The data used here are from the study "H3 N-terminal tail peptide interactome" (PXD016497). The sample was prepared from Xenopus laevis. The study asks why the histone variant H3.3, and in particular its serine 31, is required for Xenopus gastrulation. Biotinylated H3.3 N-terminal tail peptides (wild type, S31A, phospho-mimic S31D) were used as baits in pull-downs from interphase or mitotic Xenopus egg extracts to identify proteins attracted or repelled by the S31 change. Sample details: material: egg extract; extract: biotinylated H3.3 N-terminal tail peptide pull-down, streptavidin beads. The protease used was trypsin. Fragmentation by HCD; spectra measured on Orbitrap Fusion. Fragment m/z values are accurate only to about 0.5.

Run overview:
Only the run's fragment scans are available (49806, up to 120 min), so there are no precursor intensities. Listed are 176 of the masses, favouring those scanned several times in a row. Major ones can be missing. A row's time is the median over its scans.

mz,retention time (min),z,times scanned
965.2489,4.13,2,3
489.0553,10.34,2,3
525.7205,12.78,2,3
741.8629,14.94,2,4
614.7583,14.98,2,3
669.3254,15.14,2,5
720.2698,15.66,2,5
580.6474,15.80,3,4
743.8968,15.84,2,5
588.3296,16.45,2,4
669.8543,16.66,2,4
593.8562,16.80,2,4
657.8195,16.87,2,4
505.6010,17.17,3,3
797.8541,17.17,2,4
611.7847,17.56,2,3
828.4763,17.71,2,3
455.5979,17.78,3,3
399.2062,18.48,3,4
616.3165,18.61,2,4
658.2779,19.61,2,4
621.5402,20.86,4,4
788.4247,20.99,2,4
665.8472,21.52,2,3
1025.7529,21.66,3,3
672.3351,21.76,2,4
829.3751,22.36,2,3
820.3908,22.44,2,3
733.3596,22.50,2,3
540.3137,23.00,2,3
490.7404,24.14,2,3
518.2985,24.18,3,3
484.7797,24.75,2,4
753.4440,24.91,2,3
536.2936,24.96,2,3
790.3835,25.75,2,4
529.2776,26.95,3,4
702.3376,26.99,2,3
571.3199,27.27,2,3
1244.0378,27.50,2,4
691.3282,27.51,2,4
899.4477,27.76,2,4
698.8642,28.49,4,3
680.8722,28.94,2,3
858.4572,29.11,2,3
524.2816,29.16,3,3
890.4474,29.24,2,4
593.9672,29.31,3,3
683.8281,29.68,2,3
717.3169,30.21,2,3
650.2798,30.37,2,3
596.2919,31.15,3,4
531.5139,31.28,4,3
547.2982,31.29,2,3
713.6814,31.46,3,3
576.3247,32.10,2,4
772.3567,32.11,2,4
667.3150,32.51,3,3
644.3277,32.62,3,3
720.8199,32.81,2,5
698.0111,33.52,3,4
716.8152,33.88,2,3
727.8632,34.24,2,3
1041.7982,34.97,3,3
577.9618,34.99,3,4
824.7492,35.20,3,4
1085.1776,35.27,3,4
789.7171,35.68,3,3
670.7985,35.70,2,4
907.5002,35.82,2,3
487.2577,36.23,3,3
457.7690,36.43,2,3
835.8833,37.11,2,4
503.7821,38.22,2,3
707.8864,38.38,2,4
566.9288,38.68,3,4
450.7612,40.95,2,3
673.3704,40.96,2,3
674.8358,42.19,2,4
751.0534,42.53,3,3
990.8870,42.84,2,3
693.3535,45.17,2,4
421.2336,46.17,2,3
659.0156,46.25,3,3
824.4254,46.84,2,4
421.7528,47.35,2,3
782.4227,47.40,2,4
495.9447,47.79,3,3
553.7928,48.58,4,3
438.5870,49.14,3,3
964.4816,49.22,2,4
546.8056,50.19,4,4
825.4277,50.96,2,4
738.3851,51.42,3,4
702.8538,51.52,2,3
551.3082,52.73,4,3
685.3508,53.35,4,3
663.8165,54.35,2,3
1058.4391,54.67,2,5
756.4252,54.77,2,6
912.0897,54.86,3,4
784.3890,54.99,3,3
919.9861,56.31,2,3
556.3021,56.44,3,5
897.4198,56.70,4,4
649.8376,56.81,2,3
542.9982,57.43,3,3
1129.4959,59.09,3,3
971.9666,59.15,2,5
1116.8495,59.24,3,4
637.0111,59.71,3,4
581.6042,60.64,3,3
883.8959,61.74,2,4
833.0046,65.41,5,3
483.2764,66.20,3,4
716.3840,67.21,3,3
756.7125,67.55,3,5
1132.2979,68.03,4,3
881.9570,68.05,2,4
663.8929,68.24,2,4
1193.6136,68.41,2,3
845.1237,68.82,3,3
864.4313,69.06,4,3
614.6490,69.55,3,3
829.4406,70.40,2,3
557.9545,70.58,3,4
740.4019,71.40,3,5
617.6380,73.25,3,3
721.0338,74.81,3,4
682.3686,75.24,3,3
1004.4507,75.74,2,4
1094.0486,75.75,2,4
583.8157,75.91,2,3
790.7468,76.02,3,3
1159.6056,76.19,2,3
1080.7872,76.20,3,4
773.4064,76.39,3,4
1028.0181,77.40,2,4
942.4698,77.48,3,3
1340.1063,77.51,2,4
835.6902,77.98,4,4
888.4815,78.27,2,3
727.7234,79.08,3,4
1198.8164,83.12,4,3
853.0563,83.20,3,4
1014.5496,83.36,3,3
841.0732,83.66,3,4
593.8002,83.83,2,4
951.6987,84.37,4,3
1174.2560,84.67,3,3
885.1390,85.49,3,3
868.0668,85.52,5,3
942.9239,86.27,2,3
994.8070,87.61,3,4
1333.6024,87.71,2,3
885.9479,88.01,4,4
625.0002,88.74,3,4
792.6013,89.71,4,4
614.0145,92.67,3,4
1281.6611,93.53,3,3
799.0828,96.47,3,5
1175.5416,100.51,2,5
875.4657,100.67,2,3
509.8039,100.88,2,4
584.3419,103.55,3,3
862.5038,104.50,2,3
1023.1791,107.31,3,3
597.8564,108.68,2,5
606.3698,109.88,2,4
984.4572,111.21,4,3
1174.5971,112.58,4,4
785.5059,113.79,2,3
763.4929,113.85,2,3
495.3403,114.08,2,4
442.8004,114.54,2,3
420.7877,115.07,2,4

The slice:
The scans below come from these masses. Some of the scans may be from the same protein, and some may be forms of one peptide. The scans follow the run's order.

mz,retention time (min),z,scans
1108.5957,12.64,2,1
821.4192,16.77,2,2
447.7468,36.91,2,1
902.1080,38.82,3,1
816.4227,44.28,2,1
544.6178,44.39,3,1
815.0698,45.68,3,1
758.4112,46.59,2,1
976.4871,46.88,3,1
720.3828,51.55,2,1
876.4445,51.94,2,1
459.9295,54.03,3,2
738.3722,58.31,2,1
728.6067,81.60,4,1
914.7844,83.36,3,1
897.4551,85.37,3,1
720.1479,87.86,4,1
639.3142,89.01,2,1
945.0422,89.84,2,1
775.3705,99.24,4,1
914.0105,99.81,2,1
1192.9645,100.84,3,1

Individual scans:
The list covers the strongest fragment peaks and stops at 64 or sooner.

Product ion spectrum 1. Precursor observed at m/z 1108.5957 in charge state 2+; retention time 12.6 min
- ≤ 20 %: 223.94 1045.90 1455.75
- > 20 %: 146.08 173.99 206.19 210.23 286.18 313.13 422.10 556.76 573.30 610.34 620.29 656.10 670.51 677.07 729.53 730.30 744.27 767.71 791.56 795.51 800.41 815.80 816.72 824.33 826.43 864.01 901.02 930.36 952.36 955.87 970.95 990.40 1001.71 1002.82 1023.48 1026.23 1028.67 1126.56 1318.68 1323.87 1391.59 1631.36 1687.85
Annotation: no ion series assigned
Best candidate: no confident match

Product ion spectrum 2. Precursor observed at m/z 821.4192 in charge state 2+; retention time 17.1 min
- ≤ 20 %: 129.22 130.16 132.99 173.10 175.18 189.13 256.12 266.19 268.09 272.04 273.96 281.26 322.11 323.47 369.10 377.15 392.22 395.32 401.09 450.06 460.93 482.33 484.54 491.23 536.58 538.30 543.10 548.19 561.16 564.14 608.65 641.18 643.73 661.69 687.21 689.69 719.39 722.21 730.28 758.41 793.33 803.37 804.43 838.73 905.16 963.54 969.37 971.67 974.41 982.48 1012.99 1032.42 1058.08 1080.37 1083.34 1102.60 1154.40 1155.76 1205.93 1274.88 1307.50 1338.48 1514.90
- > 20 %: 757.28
Annotation:
- y1, 175.18
- y4-H2O, 543.10
- y4, 561.16
- y5-NH3, 641.18
- y6, 757.28
- y6 iso1, 758.41
- y11-H2O, 1338.48
Best candidate: ERFPLNQVPEEQR 70%
Protein: Disks large-associated protein 4 (dlgap4.S, A0A974BTU4), if the peptide is right

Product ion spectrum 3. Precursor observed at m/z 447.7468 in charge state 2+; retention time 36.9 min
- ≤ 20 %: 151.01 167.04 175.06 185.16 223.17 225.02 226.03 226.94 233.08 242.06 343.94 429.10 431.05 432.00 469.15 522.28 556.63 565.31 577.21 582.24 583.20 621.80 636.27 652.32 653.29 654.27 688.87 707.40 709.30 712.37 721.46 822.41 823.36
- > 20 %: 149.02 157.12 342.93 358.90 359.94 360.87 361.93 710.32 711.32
Annotation:
- a2, 157.12
- b2-H2O, 167.04
- y1, 175.06
- b2, 185.16
- b3, 242.06
- y3, 469.15
- y4-NH3, 565.31
- y4, 582.24
- y4 iso1, 583.20
- y5-NH3, 636.27
- y5, 653.29
- y6, 710.32
Best candidate: ALGALYMR 99%
Protein: Pre-mRNA-splicing factor 38A (prpf38a, Q4FZQ6)

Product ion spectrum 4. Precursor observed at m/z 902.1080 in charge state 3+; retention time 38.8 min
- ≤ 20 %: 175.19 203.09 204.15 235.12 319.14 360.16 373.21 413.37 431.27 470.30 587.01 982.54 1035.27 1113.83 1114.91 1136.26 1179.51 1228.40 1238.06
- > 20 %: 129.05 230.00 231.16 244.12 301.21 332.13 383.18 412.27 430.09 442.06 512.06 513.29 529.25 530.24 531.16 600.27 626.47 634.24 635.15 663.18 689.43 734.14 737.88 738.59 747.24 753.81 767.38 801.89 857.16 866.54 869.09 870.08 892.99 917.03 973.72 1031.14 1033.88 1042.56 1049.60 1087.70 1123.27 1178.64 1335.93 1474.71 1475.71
Annotation:
- y1, 175.19
- a2, 203.09
- b2, 231.16
- b3, 332.13
- b4-H2O, 442.06
- b5-H2O, 513.29
- y5, 634.24
- y12 2+, 689.43
- y13 2+, 737.88
- y14 2+, 801.89
- y15 2+, 866.54
- y16 2+, 917.03
- y17 2+, 973.72
- y18 2+, 1031.14
- y9, 1049.60
- y19 2+, 1087.70
- y20 2+, 1123.27
- y10, 1178.64
- y10 iso1, 1179.51
- y22 2+, 1238.06
- y13, 1474.71
- y13 iso1, 1475.71
Best candidate: TETQAIDLTEQPAQESEKAPAYQR 99%
Protein: DNA replication factor Cdt1 (cdt1, Q9I9A7)

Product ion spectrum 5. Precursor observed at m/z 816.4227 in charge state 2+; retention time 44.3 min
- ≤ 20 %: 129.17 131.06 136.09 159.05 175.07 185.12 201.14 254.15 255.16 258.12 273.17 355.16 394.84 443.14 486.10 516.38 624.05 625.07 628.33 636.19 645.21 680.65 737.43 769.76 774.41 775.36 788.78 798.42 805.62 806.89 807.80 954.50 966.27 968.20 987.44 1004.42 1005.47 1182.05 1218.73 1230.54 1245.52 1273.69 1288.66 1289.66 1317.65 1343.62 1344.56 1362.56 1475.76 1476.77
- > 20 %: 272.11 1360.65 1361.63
Annotation:
- a1, 129.17
- y1, 175.07
- y2-NH3, 255.16
- y2, 272.11
- b5, 645.21
- b6, 774.41
- b6 iso1, 775.36
- b8, 1004.42
- b8 iso1, 1005.47
- b11-NH3, 1343.62
- b11-NH3 iso1, 1344.56
- b11, 1360.65
- b11 iso1, 1361.63
Best candidate: RFVLEETEQLDPR 99%
Protein: Pre-mRNA-splicing factor 38A (prpf38a, Q4FZQ6)

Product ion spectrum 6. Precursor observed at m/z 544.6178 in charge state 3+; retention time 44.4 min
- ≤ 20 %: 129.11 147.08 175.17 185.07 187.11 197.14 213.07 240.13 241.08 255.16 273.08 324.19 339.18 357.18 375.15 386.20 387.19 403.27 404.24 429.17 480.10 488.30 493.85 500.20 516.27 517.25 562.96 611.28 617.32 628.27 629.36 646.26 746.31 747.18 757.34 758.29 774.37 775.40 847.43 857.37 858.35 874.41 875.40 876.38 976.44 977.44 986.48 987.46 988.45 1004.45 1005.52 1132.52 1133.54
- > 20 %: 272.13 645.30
Same neutral mass as scan 5, at another charge and at about the same time. Recurring here: scan 5's b5, b6, b8, y1 and y2.
Annotation:
- a1, 129.11
- y1, 175.17
- y2-NH3, 255.16
- y2, 272.13
- a3, 375.15
- y3, 387.19
- b3, 403.27
- b3 iso1, 404.24
- a4, 488.30
- y4, 500.20
- b4, 516.27
- a5, 617.32
- y5, 628.27
- y5 iso1, 629.36
- b5, 645.30
- b5 iso1, 646.26
- y6, 757.34
- y6 iso1, 758.29
- b6, 774.37
- b6 iso1, 775.40
- b7-H2O, 857.37
- b7, 875.40
- b7 iso1, 876.38
- y8, 987.46
- y8 iso1, 988.45
- b8, 1004.45
- b8 iso1, 1005.52
- b9, 1132.52
- b9 iso1, 1133.54
Best candidate: RFVLEETEQLDPR 99%
Protein: Pre-mRNA-splicing factor 38A (prpf38a, Q4FZQ6)

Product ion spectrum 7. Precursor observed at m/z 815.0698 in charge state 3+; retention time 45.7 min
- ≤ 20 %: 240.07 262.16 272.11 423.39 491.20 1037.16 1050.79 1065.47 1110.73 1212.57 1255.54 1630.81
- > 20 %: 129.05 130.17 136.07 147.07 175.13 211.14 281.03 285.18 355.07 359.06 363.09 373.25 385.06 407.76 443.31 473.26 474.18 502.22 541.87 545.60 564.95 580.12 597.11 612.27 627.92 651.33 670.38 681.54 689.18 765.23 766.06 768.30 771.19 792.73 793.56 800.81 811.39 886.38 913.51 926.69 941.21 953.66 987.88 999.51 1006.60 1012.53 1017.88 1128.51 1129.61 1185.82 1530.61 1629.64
Annotation:
- y2, 262.16
- y3, 363.09
- y7 2+, 407.76
- b4, 443.31
- y4-H2O, 473.26
- y4, 491.20
- b10 2+, 564.95
- b12-H2O 2+, 627.92
- b14 2+, 766.06
- b8, 886.38
- y8, 913.51
- b9, 999.51
- b10, 1128.51
- b10 iso1, 1129.61
- b12-NH3, 1255.54
- b14, 1530.61
- b15, 1629.64
- b15 iso1, 1630.81
Best candidate: TGQRAQEDLEGSEEVPLIQTKD 99%
Protein: ubiquitinyl hydrolase 1 (usp9x.S, A0A8J0UK13)

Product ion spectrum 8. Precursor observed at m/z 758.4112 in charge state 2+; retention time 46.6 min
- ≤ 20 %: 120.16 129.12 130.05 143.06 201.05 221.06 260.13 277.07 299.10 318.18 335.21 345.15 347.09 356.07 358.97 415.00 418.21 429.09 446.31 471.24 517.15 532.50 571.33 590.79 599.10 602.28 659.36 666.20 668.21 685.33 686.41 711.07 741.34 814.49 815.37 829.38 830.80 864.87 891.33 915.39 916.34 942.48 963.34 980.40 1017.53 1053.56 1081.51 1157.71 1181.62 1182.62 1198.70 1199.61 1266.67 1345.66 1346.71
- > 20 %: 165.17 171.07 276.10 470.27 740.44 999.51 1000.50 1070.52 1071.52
Annotation:
- imm F, 120.16
- y1-H2O, 129.12
- a2, 143.06
- b2, 171.07
- y2, 260.13
- b3, 318.18
- y3-NH3, 356.07
- a4, 418.21
- b4-NH3, 429.09
- b4, 446.31
- y4, 470.27
- y4 iso1, 471.24
- b5, 517.15
- y5, 571.33
- y11-H2O 2+, 590.79
- y6-NH3, 668.21
- y6, 685.33
- y7, 814.49
- y7 iso1, 815.37
- y8, 942.48
- y9, 999.51
- y9 iso1, 1000.50
- y10-NH3, 1053.56
- y10, 1070.52
- y10 iso1, 1071.52
- y11-NH3, 1181.62
- y11-NH3 iso1, 1182.62
- y11, 1198.70
- y11 iso1, 1199.61
- y12, 1345.66
Best candidate: AVFQAGQENTPILK 99%
Protein: Sodium/potassium-transporting ATPase subunit alpha-1 (atp1a1, Q92123)

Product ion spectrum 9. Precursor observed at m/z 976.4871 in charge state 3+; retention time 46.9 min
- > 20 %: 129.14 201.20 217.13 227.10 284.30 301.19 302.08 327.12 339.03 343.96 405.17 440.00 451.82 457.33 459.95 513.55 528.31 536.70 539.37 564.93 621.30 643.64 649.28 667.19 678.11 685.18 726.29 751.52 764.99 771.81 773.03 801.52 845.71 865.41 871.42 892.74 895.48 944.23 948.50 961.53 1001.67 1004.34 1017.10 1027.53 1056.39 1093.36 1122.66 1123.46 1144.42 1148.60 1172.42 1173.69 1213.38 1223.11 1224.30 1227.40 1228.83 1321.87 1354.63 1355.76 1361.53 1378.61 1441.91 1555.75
Annotation:
- y1-H2O, 129.14
- b3, 343.96
- b4, 457.33
- y11 2+, 564.93
- y15 2+, 771.81
- y8, 801.52
- y19 2+, 944.23
- y20 2+, 1001.67
- y10, 1027.53
- y22 2+, 1122.66
- y23 2+, 1172.42
- y13, 1354.63
- y13 iso1, 1355.76
- y14, 1441.91
Best candidate: QSQIQVIEDGADTTSPETPEPTASKGLK 90%
Protein: Dynactin subunit 1 (dctn1, Q6PCJ1)

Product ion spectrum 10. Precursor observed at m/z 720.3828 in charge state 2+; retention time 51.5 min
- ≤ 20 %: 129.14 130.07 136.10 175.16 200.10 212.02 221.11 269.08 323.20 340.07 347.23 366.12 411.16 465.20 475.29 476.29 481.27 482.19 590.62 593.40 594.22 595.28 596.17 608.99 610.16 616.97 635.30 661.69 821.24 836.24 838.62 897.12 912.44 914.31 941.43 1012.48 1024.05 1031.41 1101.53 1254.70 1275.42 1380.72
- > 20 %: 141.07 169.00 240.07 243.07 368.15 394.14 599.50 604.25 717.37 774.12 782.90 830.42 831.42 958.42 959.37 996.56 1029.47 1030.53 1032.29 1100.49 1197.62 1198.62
Annotation:
- b2, 129.14
- y1, 175.16
- b3, 243.07
- b4-NH3, 323.20
- b4, 340.07
- y3, 347.23
- b5-NH3, 394.14
- b5, 411.16
- b6-NH3, 465.20
- y4, 475.29
- y4 iso1, 476.29
- b6, 482.19
- y11 2+, 599.50
- y5, 604.25
- b7, 610.16
- y6, 717.37
- y7, 830.42
- y7 iso1, 831.42
- b9, 836.24
- y8-NH3, 941.43
- y8, 958.42
- y8 iso1, 959.37
- y9-NH3, 1012.48
- y9, 1029.47
- y9 iso1, 1030.53
- y10, 1100.49
- y10 iso1, 1101.53
- y11, 1197.62
- y11 iso1, 1198.62
Best candidate: AGNPAAQLLEQTAR 99%
Protein: Dynactin subunit 1 (dctn1, Q6PCJ1)

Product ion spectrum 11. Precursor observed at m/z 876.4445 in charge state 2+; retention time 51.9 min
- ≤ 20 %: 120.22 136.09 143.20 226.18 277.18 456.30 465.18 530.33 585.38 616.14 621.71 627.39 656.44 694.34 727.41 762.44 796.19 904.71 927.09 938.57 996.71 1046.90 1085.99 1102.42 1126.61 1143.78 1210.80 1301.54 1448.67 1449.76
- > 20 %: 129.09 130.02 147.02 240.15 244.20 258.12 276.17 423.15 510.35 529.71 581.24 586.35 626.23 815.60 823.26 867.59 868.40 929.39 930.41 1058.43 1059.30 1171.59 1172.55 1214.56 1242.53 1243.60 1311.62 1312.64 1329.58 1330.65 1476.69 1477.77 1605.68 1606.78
Annotation:
- a1, 129.09
- y1, 147.02
- y2, 276.17
- y3, 423.15
- b4 or b9-H2O 2+, 456.30
- b9 2+, 465.18
- y4, 510.35
- b10 2+, 529.71
- y5, 581.24
- b11 2+, 586.35
- b12 2+, 621.71
- b6, 626.23
- b6 iso1, 627.39
- y6, 694.34
- b7, 727.41
- y7, 823.26
- p-H2O 2+, 867.59
- b9, 929.39
- b9 iso1, 930.41
- b10, 1058.43
- b10 iso1, 1059.30
- b11, 1171.59
- b11 iso1, 1172.55
- a12, 1214.56
- b12, 1242.53
- b12 iso1, 1243.60
- b13-H2O, 1311.62
- b13-H2O iso1, 1312.64
- b13, 1329.58
- b13 iso1, 1330.65
- a14, 1448.67
- b14, 1476.69
- b14 iso1, 1477.77
- b15, 1605.68
- b15 iso1, 1606.78
Best candidate: RGEIGLTSDEIASFEK 99%
Protein: NF-kappa-B-activating protein C-terminal domain-containing protein (XELAEV_18038891mg, A0A974H7C6)

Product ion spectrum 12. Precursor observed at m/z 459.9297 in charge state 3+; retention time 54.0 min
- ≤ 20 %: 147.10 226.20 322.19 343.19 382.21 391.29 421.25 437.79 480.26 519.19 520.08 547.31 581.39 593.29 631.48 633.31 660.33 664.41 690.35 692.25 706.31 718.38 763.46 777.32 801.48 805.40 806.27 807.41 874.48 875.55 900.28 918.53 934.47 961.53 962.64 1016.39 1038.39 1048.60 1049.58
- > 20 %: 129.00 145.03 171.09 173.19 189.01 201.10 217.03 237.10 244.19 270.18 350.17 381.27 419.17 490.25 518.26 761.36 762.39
Annotation:
- y1-H2O, 129.00
- y1, 147.10
- a2, 189.01
- b2, 217.03
- y2-H2O, 226.20
- y2, 244.19
- y3, 343.19
- y10 3+, 350.17
- y7 2+, 381.27
- y8 2+, 437.79
- y4, 480.26
- b10 2+, 518.26
- y11 2+, 581.39
- y5, 593.29
- y6, 664.41
- y7, 761.36
- y7 iso1, 762.39
- y8, 874.48
- y8 iso1, 875.55
- y9, 961.53
- y9 iso1, 962.64
- y10, 1048.60
- y10 iso1, 1049.58
Best candidate: TDLSSLPALHVPK 99%
Protein: Dynactin subunit 1 (dctn1, Q6PCJ1)

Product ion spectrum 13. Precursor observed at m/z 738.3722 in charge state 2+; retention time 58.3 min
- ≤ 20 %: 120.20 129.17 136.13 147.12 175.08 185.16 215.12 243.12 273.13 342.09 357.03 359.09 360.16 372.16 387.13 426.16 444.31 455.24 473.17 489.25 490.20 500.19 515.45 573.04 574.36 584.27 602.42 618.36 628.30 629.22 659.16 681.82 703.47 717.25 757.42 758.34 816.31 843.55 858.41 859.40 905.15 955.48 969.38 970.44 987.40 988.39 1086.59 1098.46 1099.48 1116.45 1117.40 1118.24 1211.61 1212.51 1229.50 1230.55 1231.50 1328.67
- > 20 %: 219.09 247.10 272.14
Against scan 5, this peptide measures about 156.10 Da lighter. Recurring here: scan 5's y1 and y2. Moved by the same mass: scan 5's b5 to 489.25 (b4 here).
Annotation:
- y1, 175.08
- a2, 219.09
- b2, 247.10
- y2, 272.14
- b3-H2O, 342.09
- b3, 360.16
- y3, 387.13
- b4, 489.25
- y4, 500.19
- y5, 628.30
- y5 iso1, 629.22
- y6, 757.42
- y6 iso1, 758.34
- y7, 858.41
- y7 iso1, 859.40
- y8-H2O, 969.38
- y8, 987.40
- y8 iso1, 988.39
- y9-NH3, 1099.48
- y9, 1116.45
- y9 iso1, 1117.40
- y10, 1229.50
- y10 iso1, 1230.55
Best candidate: FVLEETEQLDPR 99%
Protein: Pre-mRNA-splicing factor 38A (prpf38a, Q4FZQ6)

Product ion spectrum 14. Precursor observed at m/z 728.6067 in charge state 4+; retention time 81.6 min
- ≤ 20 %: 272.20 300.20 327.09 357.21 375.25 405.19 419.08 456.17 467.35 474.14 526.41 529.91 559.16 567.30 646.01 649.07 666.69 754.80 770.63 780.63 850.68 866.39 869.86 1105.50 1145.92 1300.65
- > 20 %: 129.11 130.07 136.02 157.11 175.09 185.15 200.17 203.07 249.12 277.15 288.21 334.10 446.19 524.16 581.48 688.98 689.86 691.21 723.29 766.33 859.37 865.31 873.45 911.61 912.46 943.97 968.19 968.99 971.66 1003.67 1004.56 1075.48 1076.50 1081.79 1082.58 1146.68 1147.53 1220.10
Annotation:
- imm Y, 136.02
- y1-H2O, 157.11
- y1, 175.09
- b2-H2O, 185.15
- b2, 203.07
- y2, 288.21
- b3-H2O, 300.20
- b4-H2O, 357.21
- b4, 375.25
- a5, 446.19
- b5-H2O, 456.17
- b5, 474.14
- y4, 524.16
- y17 3+, 646.01
- y16 2+, 911.61
- y17 2+, 968.19
- y18 2+, 1003.67
- y20 2+, 1081.79
- y9, 1105.50
- y21 2+, 1145.92
- y22 2+, 1220.10
Best candidate: TTDGVFEGVAIGGDRYPASTFMDHVLR 99%
Protein: ATP-citrate synthase (acly.L, A0A8J0TTH1)

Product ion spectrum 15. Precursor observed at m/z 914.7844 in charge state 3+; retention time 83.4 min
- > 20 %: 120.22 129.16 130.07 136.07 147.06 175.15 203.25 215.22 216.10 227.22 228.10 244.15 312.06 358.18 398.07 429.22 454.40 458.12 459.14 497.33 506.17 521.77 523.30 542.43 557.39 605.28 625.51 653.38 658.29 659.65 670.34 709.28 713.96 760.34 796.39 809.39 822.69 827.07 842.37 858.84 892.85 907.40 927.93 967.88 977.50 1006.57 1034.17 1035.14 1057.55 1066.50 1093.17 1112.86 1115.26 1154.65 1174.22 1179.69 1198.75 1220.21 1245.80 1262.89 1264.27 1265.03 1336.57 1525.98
Annotation:
- imm Y, 136.07
- y1, 175.15
- b2, 216.10
- y15 2+, 842.37
- y8, 907.40
- y17 2+, 927.93
- y18 2+, 977.50
- y9, 1006.57
- y19 2+, 1034.17
- y22 2+, 1198.75
- y23 2+, 1264.27
- y12, 1336.57
Best candidate: SQMESILVNGYALNCIVGSQSMNKR 90%
Protein: T-complex protein 1 subunit alpha (tcp1.S, Q6NTQ5)

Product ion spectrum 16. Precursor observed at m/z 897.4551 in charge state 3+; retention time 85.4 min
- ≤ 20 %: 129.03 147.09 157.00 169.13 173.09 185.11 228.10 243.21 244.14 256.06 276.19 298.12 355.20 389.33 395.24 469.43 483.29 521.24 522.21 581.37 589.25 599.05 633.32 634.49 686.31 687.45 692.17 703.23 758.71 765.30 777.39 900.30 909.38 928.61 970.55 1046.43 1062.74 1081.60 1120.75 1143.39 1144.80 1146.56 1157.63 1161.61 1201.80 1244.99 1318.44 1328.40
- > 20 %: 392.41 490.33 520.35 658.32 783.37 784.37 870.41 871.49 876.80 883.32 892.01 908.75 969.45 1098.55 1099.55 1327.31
Annotation:
- y1-H2O, 129.03
- y1, 147.09
- b2, 185.11
- a3, 228.10
- b3, 256.06
- y4, 389.33
- y8 2+, 392.41
- y5, 490.33
- y6, 589.25
- b7, 658.32
- y7, 686.31
- y14 2+, 692.17
- y15 2+ or y8-H2O, 765.30
- y8, 783.37
- y8 iso1, 784.37
- y9, 870.41
- y10, 969.45
- y10 iso1, 970.55
- y11, 1098.55
- y11 iso1, 1099.55
- b12, 1161.61
Best candidate: LAASSEVTSLDSFGNLEVSPPVTANGK 99%
Protein: protein-arginine deiminase (padi2.S, Q7ZWR3)

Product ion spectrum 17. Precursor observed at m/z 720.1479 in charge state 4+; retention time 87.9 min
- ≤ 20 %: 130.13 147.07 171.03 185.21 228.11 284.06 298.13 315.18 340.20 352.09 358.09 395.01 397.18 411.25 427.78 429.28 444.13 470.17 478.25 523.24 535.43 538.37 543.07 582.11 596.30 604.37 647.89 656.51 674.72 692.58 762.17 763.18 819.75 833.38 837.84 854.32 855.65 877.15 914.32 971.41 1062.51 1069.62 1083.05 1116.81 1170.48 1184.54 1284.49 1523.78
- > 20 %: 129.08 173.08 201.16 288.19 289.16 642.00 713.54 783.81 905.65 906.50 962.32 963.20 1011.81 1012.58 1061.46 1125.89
Annotation:
- a2, 173.08
- b2, 201.16
- y2, 288.19
- b4-NH3, 411.25
- y8 2+ or b9 2+, 478.25
- y17 3+, 604.37
- y18 3+, 642.00
- y13 2+, 713.54
- y14 2+, 763.18
- y15 2+, 819.75
- y24 3+, 855.65
- y16 2+, 877.15
- y17 2+, 905.65
- y18 2+ or b19 2+, 962.32
- y19 2+, 1011.81
- y20 2+, 1061.46
- y10, 1069.62
- y21-H2O 2+, 1116.81
- y21 2+, 1125.89
Best candidate: LSINAEEVVLGDLVEVKGGDRIPADLR 99%
Protein: Sodium/potassium-transporting ATPase subunit alpha-1 (atp1a1, Q92123)

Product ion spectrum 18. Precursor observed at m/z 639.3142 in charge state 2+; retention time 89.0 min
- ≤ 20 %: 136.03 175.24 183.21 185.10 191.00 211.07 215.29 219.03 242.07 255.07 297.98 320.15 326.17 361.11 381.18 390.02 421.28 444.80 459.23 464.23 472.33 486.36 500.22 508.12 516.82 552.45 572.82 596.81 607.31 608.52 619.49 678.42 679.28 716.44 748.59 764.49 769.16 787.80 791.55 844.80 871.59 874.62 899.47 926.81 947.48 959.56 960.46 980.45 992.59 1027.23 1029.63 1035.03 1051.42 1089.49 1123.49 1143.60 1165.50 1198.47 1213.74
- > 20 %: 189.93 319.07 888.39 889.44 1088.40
Annotation:
- y1, 175.24
- b1, 189.93
- b2, 319.07
- y3, 361.11
- b3, 390.02
- y8 2+, 444.80
- a4, 459.23
- y4, 508.12
- y5, 607.31
- y6, 678.42
- y6 iso1, 679.28
- y7, 791.55
- y8-NH3, 871.59
- y8, 888.39
- y8 iso1, 889.44
- b8-H2O, 899.47
- y9, 959.56
- y9 iso1, 960.46
- y10, 1088.40
- y10 iso1, 1089.49
Best candidate: [Acetyl]-M[Oxidation]EAPLAVFGER 99%
Protein: a variant or close relative of T-complex protein 1 subunit alpha (tcp1.S, Q6NTQ5)

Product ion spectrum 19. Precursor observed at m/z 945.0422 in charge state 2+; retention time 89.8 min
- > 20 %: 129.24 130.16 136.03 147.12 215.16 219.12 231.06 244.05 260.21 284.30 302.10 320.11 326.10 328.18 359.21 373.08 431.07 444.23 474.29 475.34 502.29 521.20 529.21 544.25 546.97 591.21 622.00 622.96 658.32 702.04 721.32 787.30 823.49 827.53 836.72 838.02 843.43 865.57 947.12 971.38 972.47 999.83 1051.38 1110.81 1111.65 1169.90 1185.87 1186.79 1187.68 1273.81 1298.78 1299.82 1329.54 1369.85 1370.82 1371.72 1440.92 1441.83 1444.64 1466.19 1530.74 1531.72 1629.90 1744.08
Annotation:
- y1, 147.12
- b2, 219.12
- y2, 260.21
- b3-H2O, 302.10
- b3, 320.11
- y3, 359.21
- b4-H2O, 431.07
- y4, 474.29
- b5-H2O, 502.29
- b6, 591.21
- b8-H2O, 787.30
- y10, 1185.87
- y10 iso1, 1186.79
- y11, 1298.78
- y11 iso1, 1299.82
- y12, 1369.85
- y13, 1440.92
- y13 iso1, 1441.83
- b14, 1530.74
- b14 iso1, 1531.72
- b15, 1629.90
Best candidate: FATEAAITILRIDDVIK 99%
Protein: T-complex protein 1 subunit alpha (tcp1.S, Q6NTQ5)

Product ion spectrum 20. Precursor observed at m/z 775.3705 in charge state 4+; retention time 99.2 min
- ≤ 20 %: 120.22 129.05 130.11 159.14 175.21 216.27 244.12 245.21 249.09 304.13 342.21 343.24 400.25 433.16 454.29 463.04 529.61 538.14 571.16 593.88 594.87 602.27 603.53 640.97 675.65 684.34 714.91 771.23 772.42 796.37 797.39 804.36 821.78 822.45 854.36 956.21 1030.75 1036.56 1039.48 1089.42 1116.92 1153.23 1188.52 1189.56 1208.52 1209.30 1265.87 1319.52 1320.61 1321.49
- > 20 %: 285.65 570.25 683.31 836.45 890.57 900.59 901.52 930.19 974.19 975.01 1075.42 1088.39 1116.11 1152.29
Annotation:
- imm F, 120.22
- y1, 175.21
- y4 2+, 285.65
- y2, 304.13
- b3 or y5 2+, 342.21
- b7 2+, 400.25
- y3, 433.16
- b9 2+, 538.14
- y4, 570.25
- y4 iso1, 571.16
- y5, 683.31
- y5 iso1, 684.34
- y11 2+, 714.91
- y12 2+, 772.42
- y6, 796.37
- y13 2+, 821.78
- y14 2+, 890.57
- b15 2+, 900.59
- y15 2+, 956.21
- b16 2+, 974.19
- b17 2+, 1030.75
- y8, 1039.48
- b9, 1075.42
- b18 2+, 1088.39
- b19 2+, 1152.29
- b10, 1188.52
- b10 iso1, 1189.56
- b20 2+, 1208.52
- b11, 1319.52
Best candidate: VQNRDGEFELMHVDEFIDQLLHEER 99%
Protein: Pre-mRNA-splicing factor 38A (prpf38a, Q4FZQ6)

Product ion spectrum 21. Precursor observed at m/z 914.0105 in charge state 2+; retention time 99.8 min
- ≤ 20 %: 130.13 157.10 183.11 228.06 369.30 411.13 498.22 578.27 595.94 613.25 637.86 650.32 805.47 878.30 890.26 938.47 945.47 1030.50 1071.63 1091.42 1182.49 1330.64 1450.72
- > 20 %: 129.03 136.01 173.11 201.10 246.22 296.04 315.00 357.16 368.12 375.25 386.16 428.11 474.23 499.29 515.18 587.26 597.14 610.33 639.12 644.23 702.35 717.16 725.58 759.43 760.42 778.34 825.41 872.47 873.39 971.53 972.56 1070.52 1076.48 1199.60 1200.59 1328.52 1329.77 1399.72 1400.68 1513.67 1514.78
Annotation:
- y1-H2O, 129.03
- a2, 173.11
- b2-H2O, 183.11
- b2, 201.10
- y2-H2O, 228.06
- y2, 246.22
- b3-H2O, 296.04
- y3-H2O, 357.16
- y3, 375.25
- b4-NH3, 411.13
- b4, 428.11
- y4, 474.23
- b5, 499.29
- y5, 587.26
- b6-H2O, 610.33
- y6, 702.35
- y7, 759.43
- y7 iso1, 760.42
- y8, 872.47
- y8 iso1, 873.39
- b9-NH3, 938.47
- y9, 971.53
- y9 iso1, 972.56
- y10, 1070.52
- y10 iso1, 1071.63
- y11, 1199.60
- y11 iso1, 1200.59
- y12, 1328.52
- y13, 1399.72
- y13 iso1, 1400.68
- y14, 1513.67
Best candidate: LSINAEEVVLGDLVEVK 99%
Protein: Sodium/potassium-transporting ATPase subunit alpha-1 (atp1a1, Q92123)

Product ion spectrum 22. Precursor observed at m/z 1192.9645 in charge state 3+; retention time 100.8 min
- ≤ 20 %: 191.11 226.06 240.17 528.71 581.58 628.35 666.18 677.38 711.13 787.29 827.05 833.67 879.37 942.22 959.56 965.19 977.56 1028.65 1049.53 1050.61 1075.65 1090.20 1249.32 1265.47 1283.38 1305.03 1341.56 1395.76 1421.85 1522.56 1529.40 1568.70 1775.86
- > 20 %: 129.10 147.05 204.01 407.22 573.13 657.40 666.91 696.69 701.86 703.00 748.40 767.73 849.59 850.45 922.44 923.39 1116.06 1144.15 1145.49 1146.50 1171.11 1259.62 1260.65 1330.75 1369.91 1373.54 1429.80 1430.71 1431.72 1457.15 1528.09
Annotation:
- y1-H2O, 129.10
- y1, 147.05
- a2, 191.11
- y3 2+, 204.01
- y3, 407.22
- b11 2+, 581.58
- y6, 677.38
- b14 2+, 711.13
- y7, 748.40
- y8 or y17-NH3 2+, 849.59
- b8, 922.44
- y9-H2O, 959.56
- y9, 977.56
- y11, 1145.49
- y11 iso1, 1146.50
- y12, 1259.62
- y12 iso1, 1260.65
- y14, 1429.80
- y14 iso1, 1430.71
Best candidate: FAAEEFKVPAATSAIITNDGIGLNPAQTAGNVFLK selected as M+1 90%
Protein: Ubiquitin-fold modifier 1 (ufm1, Q5RJW4)

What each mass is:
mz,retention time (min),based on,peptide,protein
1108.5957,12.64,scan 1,no label,-
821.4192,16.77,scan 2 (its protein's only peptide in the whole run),ERFPLNQVPEEQR (uncertain),"dlgap4.S, if the peptide is right (rests on one peptide)"
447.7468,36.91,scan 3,ALGALYMR,prpf38a
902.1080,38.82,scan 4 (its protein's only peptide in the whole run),TETQAIDLTEQPAQESEKAPAYQR,cdt1 (rests on one peptide)
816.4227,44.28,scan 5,RFVLEETEQLDPR,prpf38a
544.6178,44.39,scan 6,RFVLEETEQLDPR,prpf38a
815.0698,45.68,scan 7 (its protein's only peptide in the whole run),TGQRAQEDLEGSEEVPLIQTKD,usp9x.S (rests on one peptide)
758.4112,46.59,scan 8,AVFQAGQENTPILK,atp1a1
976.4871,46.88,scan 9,QSQIQVIEDGADTTSPETPEPTASKGLK,dctn1
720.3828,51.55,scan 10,AGNPAAQLLEQTAR,dctn1
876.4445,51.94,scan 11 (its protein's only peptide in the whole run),RGEIGLTSDEIASFEK,NF-kappa-B-activating protein C-terminal domain-containing protein (A0A974H7C6) (rests on one peptide)
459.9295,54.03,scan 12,TDLSSLPALHVPK,dctn1
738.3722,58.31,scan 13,FVLEETEQLDPR,prpf38a
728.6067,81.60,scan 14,TTDGVFEGVAIGGDRYPASTFMDHVLR,acly.L
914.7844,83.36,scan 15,SQMESILVNGYALNCIVGSQSMNKR,tcp1.S
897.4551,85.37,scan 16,LAASSEVTSLDSFGNLEVSPPVTANGK,padi2.S
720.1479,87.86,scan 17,LSINAEEVVLGDLVEVKGGDRIPADLR,atp1a1
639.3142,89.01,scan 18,[Acetyl]-M[Oxidation]EAPLAVFGER,a variant or close relative of tcp1.S
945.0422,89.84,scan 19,FATEAAITILRIDDVIK,tcp1.S
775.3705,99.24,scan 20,VQNRDGEFELMHVDEFIDQLLHEER,prpf38a
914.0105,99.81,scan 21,LSINAEEVVLGDLVEVK,atp1a1
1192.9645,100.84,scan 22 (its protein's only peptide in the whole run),FAAEEFKVPAATSAIITNDGIGLNPAQTAGNVFLK selected as M+1,ufm1 (rests on one peptide)

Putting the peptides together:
- Scans 3, 5, 6, 13 and 20: 4 peptides of Pre-mRNA-splicing factor 38A (prpf38a, Q4FZQ6). These scans cover residues 101-108, 132-156 and 168-180 of its 312 residues.
- Scans 8, 17 and 21: 3 peptides of Sodium/potassium-transporting ATPase subunit alpha-1 (atp1a1, Q92123). These scans cover residues 180-206 and 433-446 of its 1025 residues.
- Scans 9, 10 and 12: 3 peptides of Dynactin subunit 1 (dctn1, Q6PCJ1). These scans cover residues 74-101, 1075-1087 and 1132-1145 of its 1232 residues.
- Scans 15, 18 and 19: 3 peptides of T-complex protein 1 subunit alpha (tcp1.S, Q6NTQ5) or of its close relatives.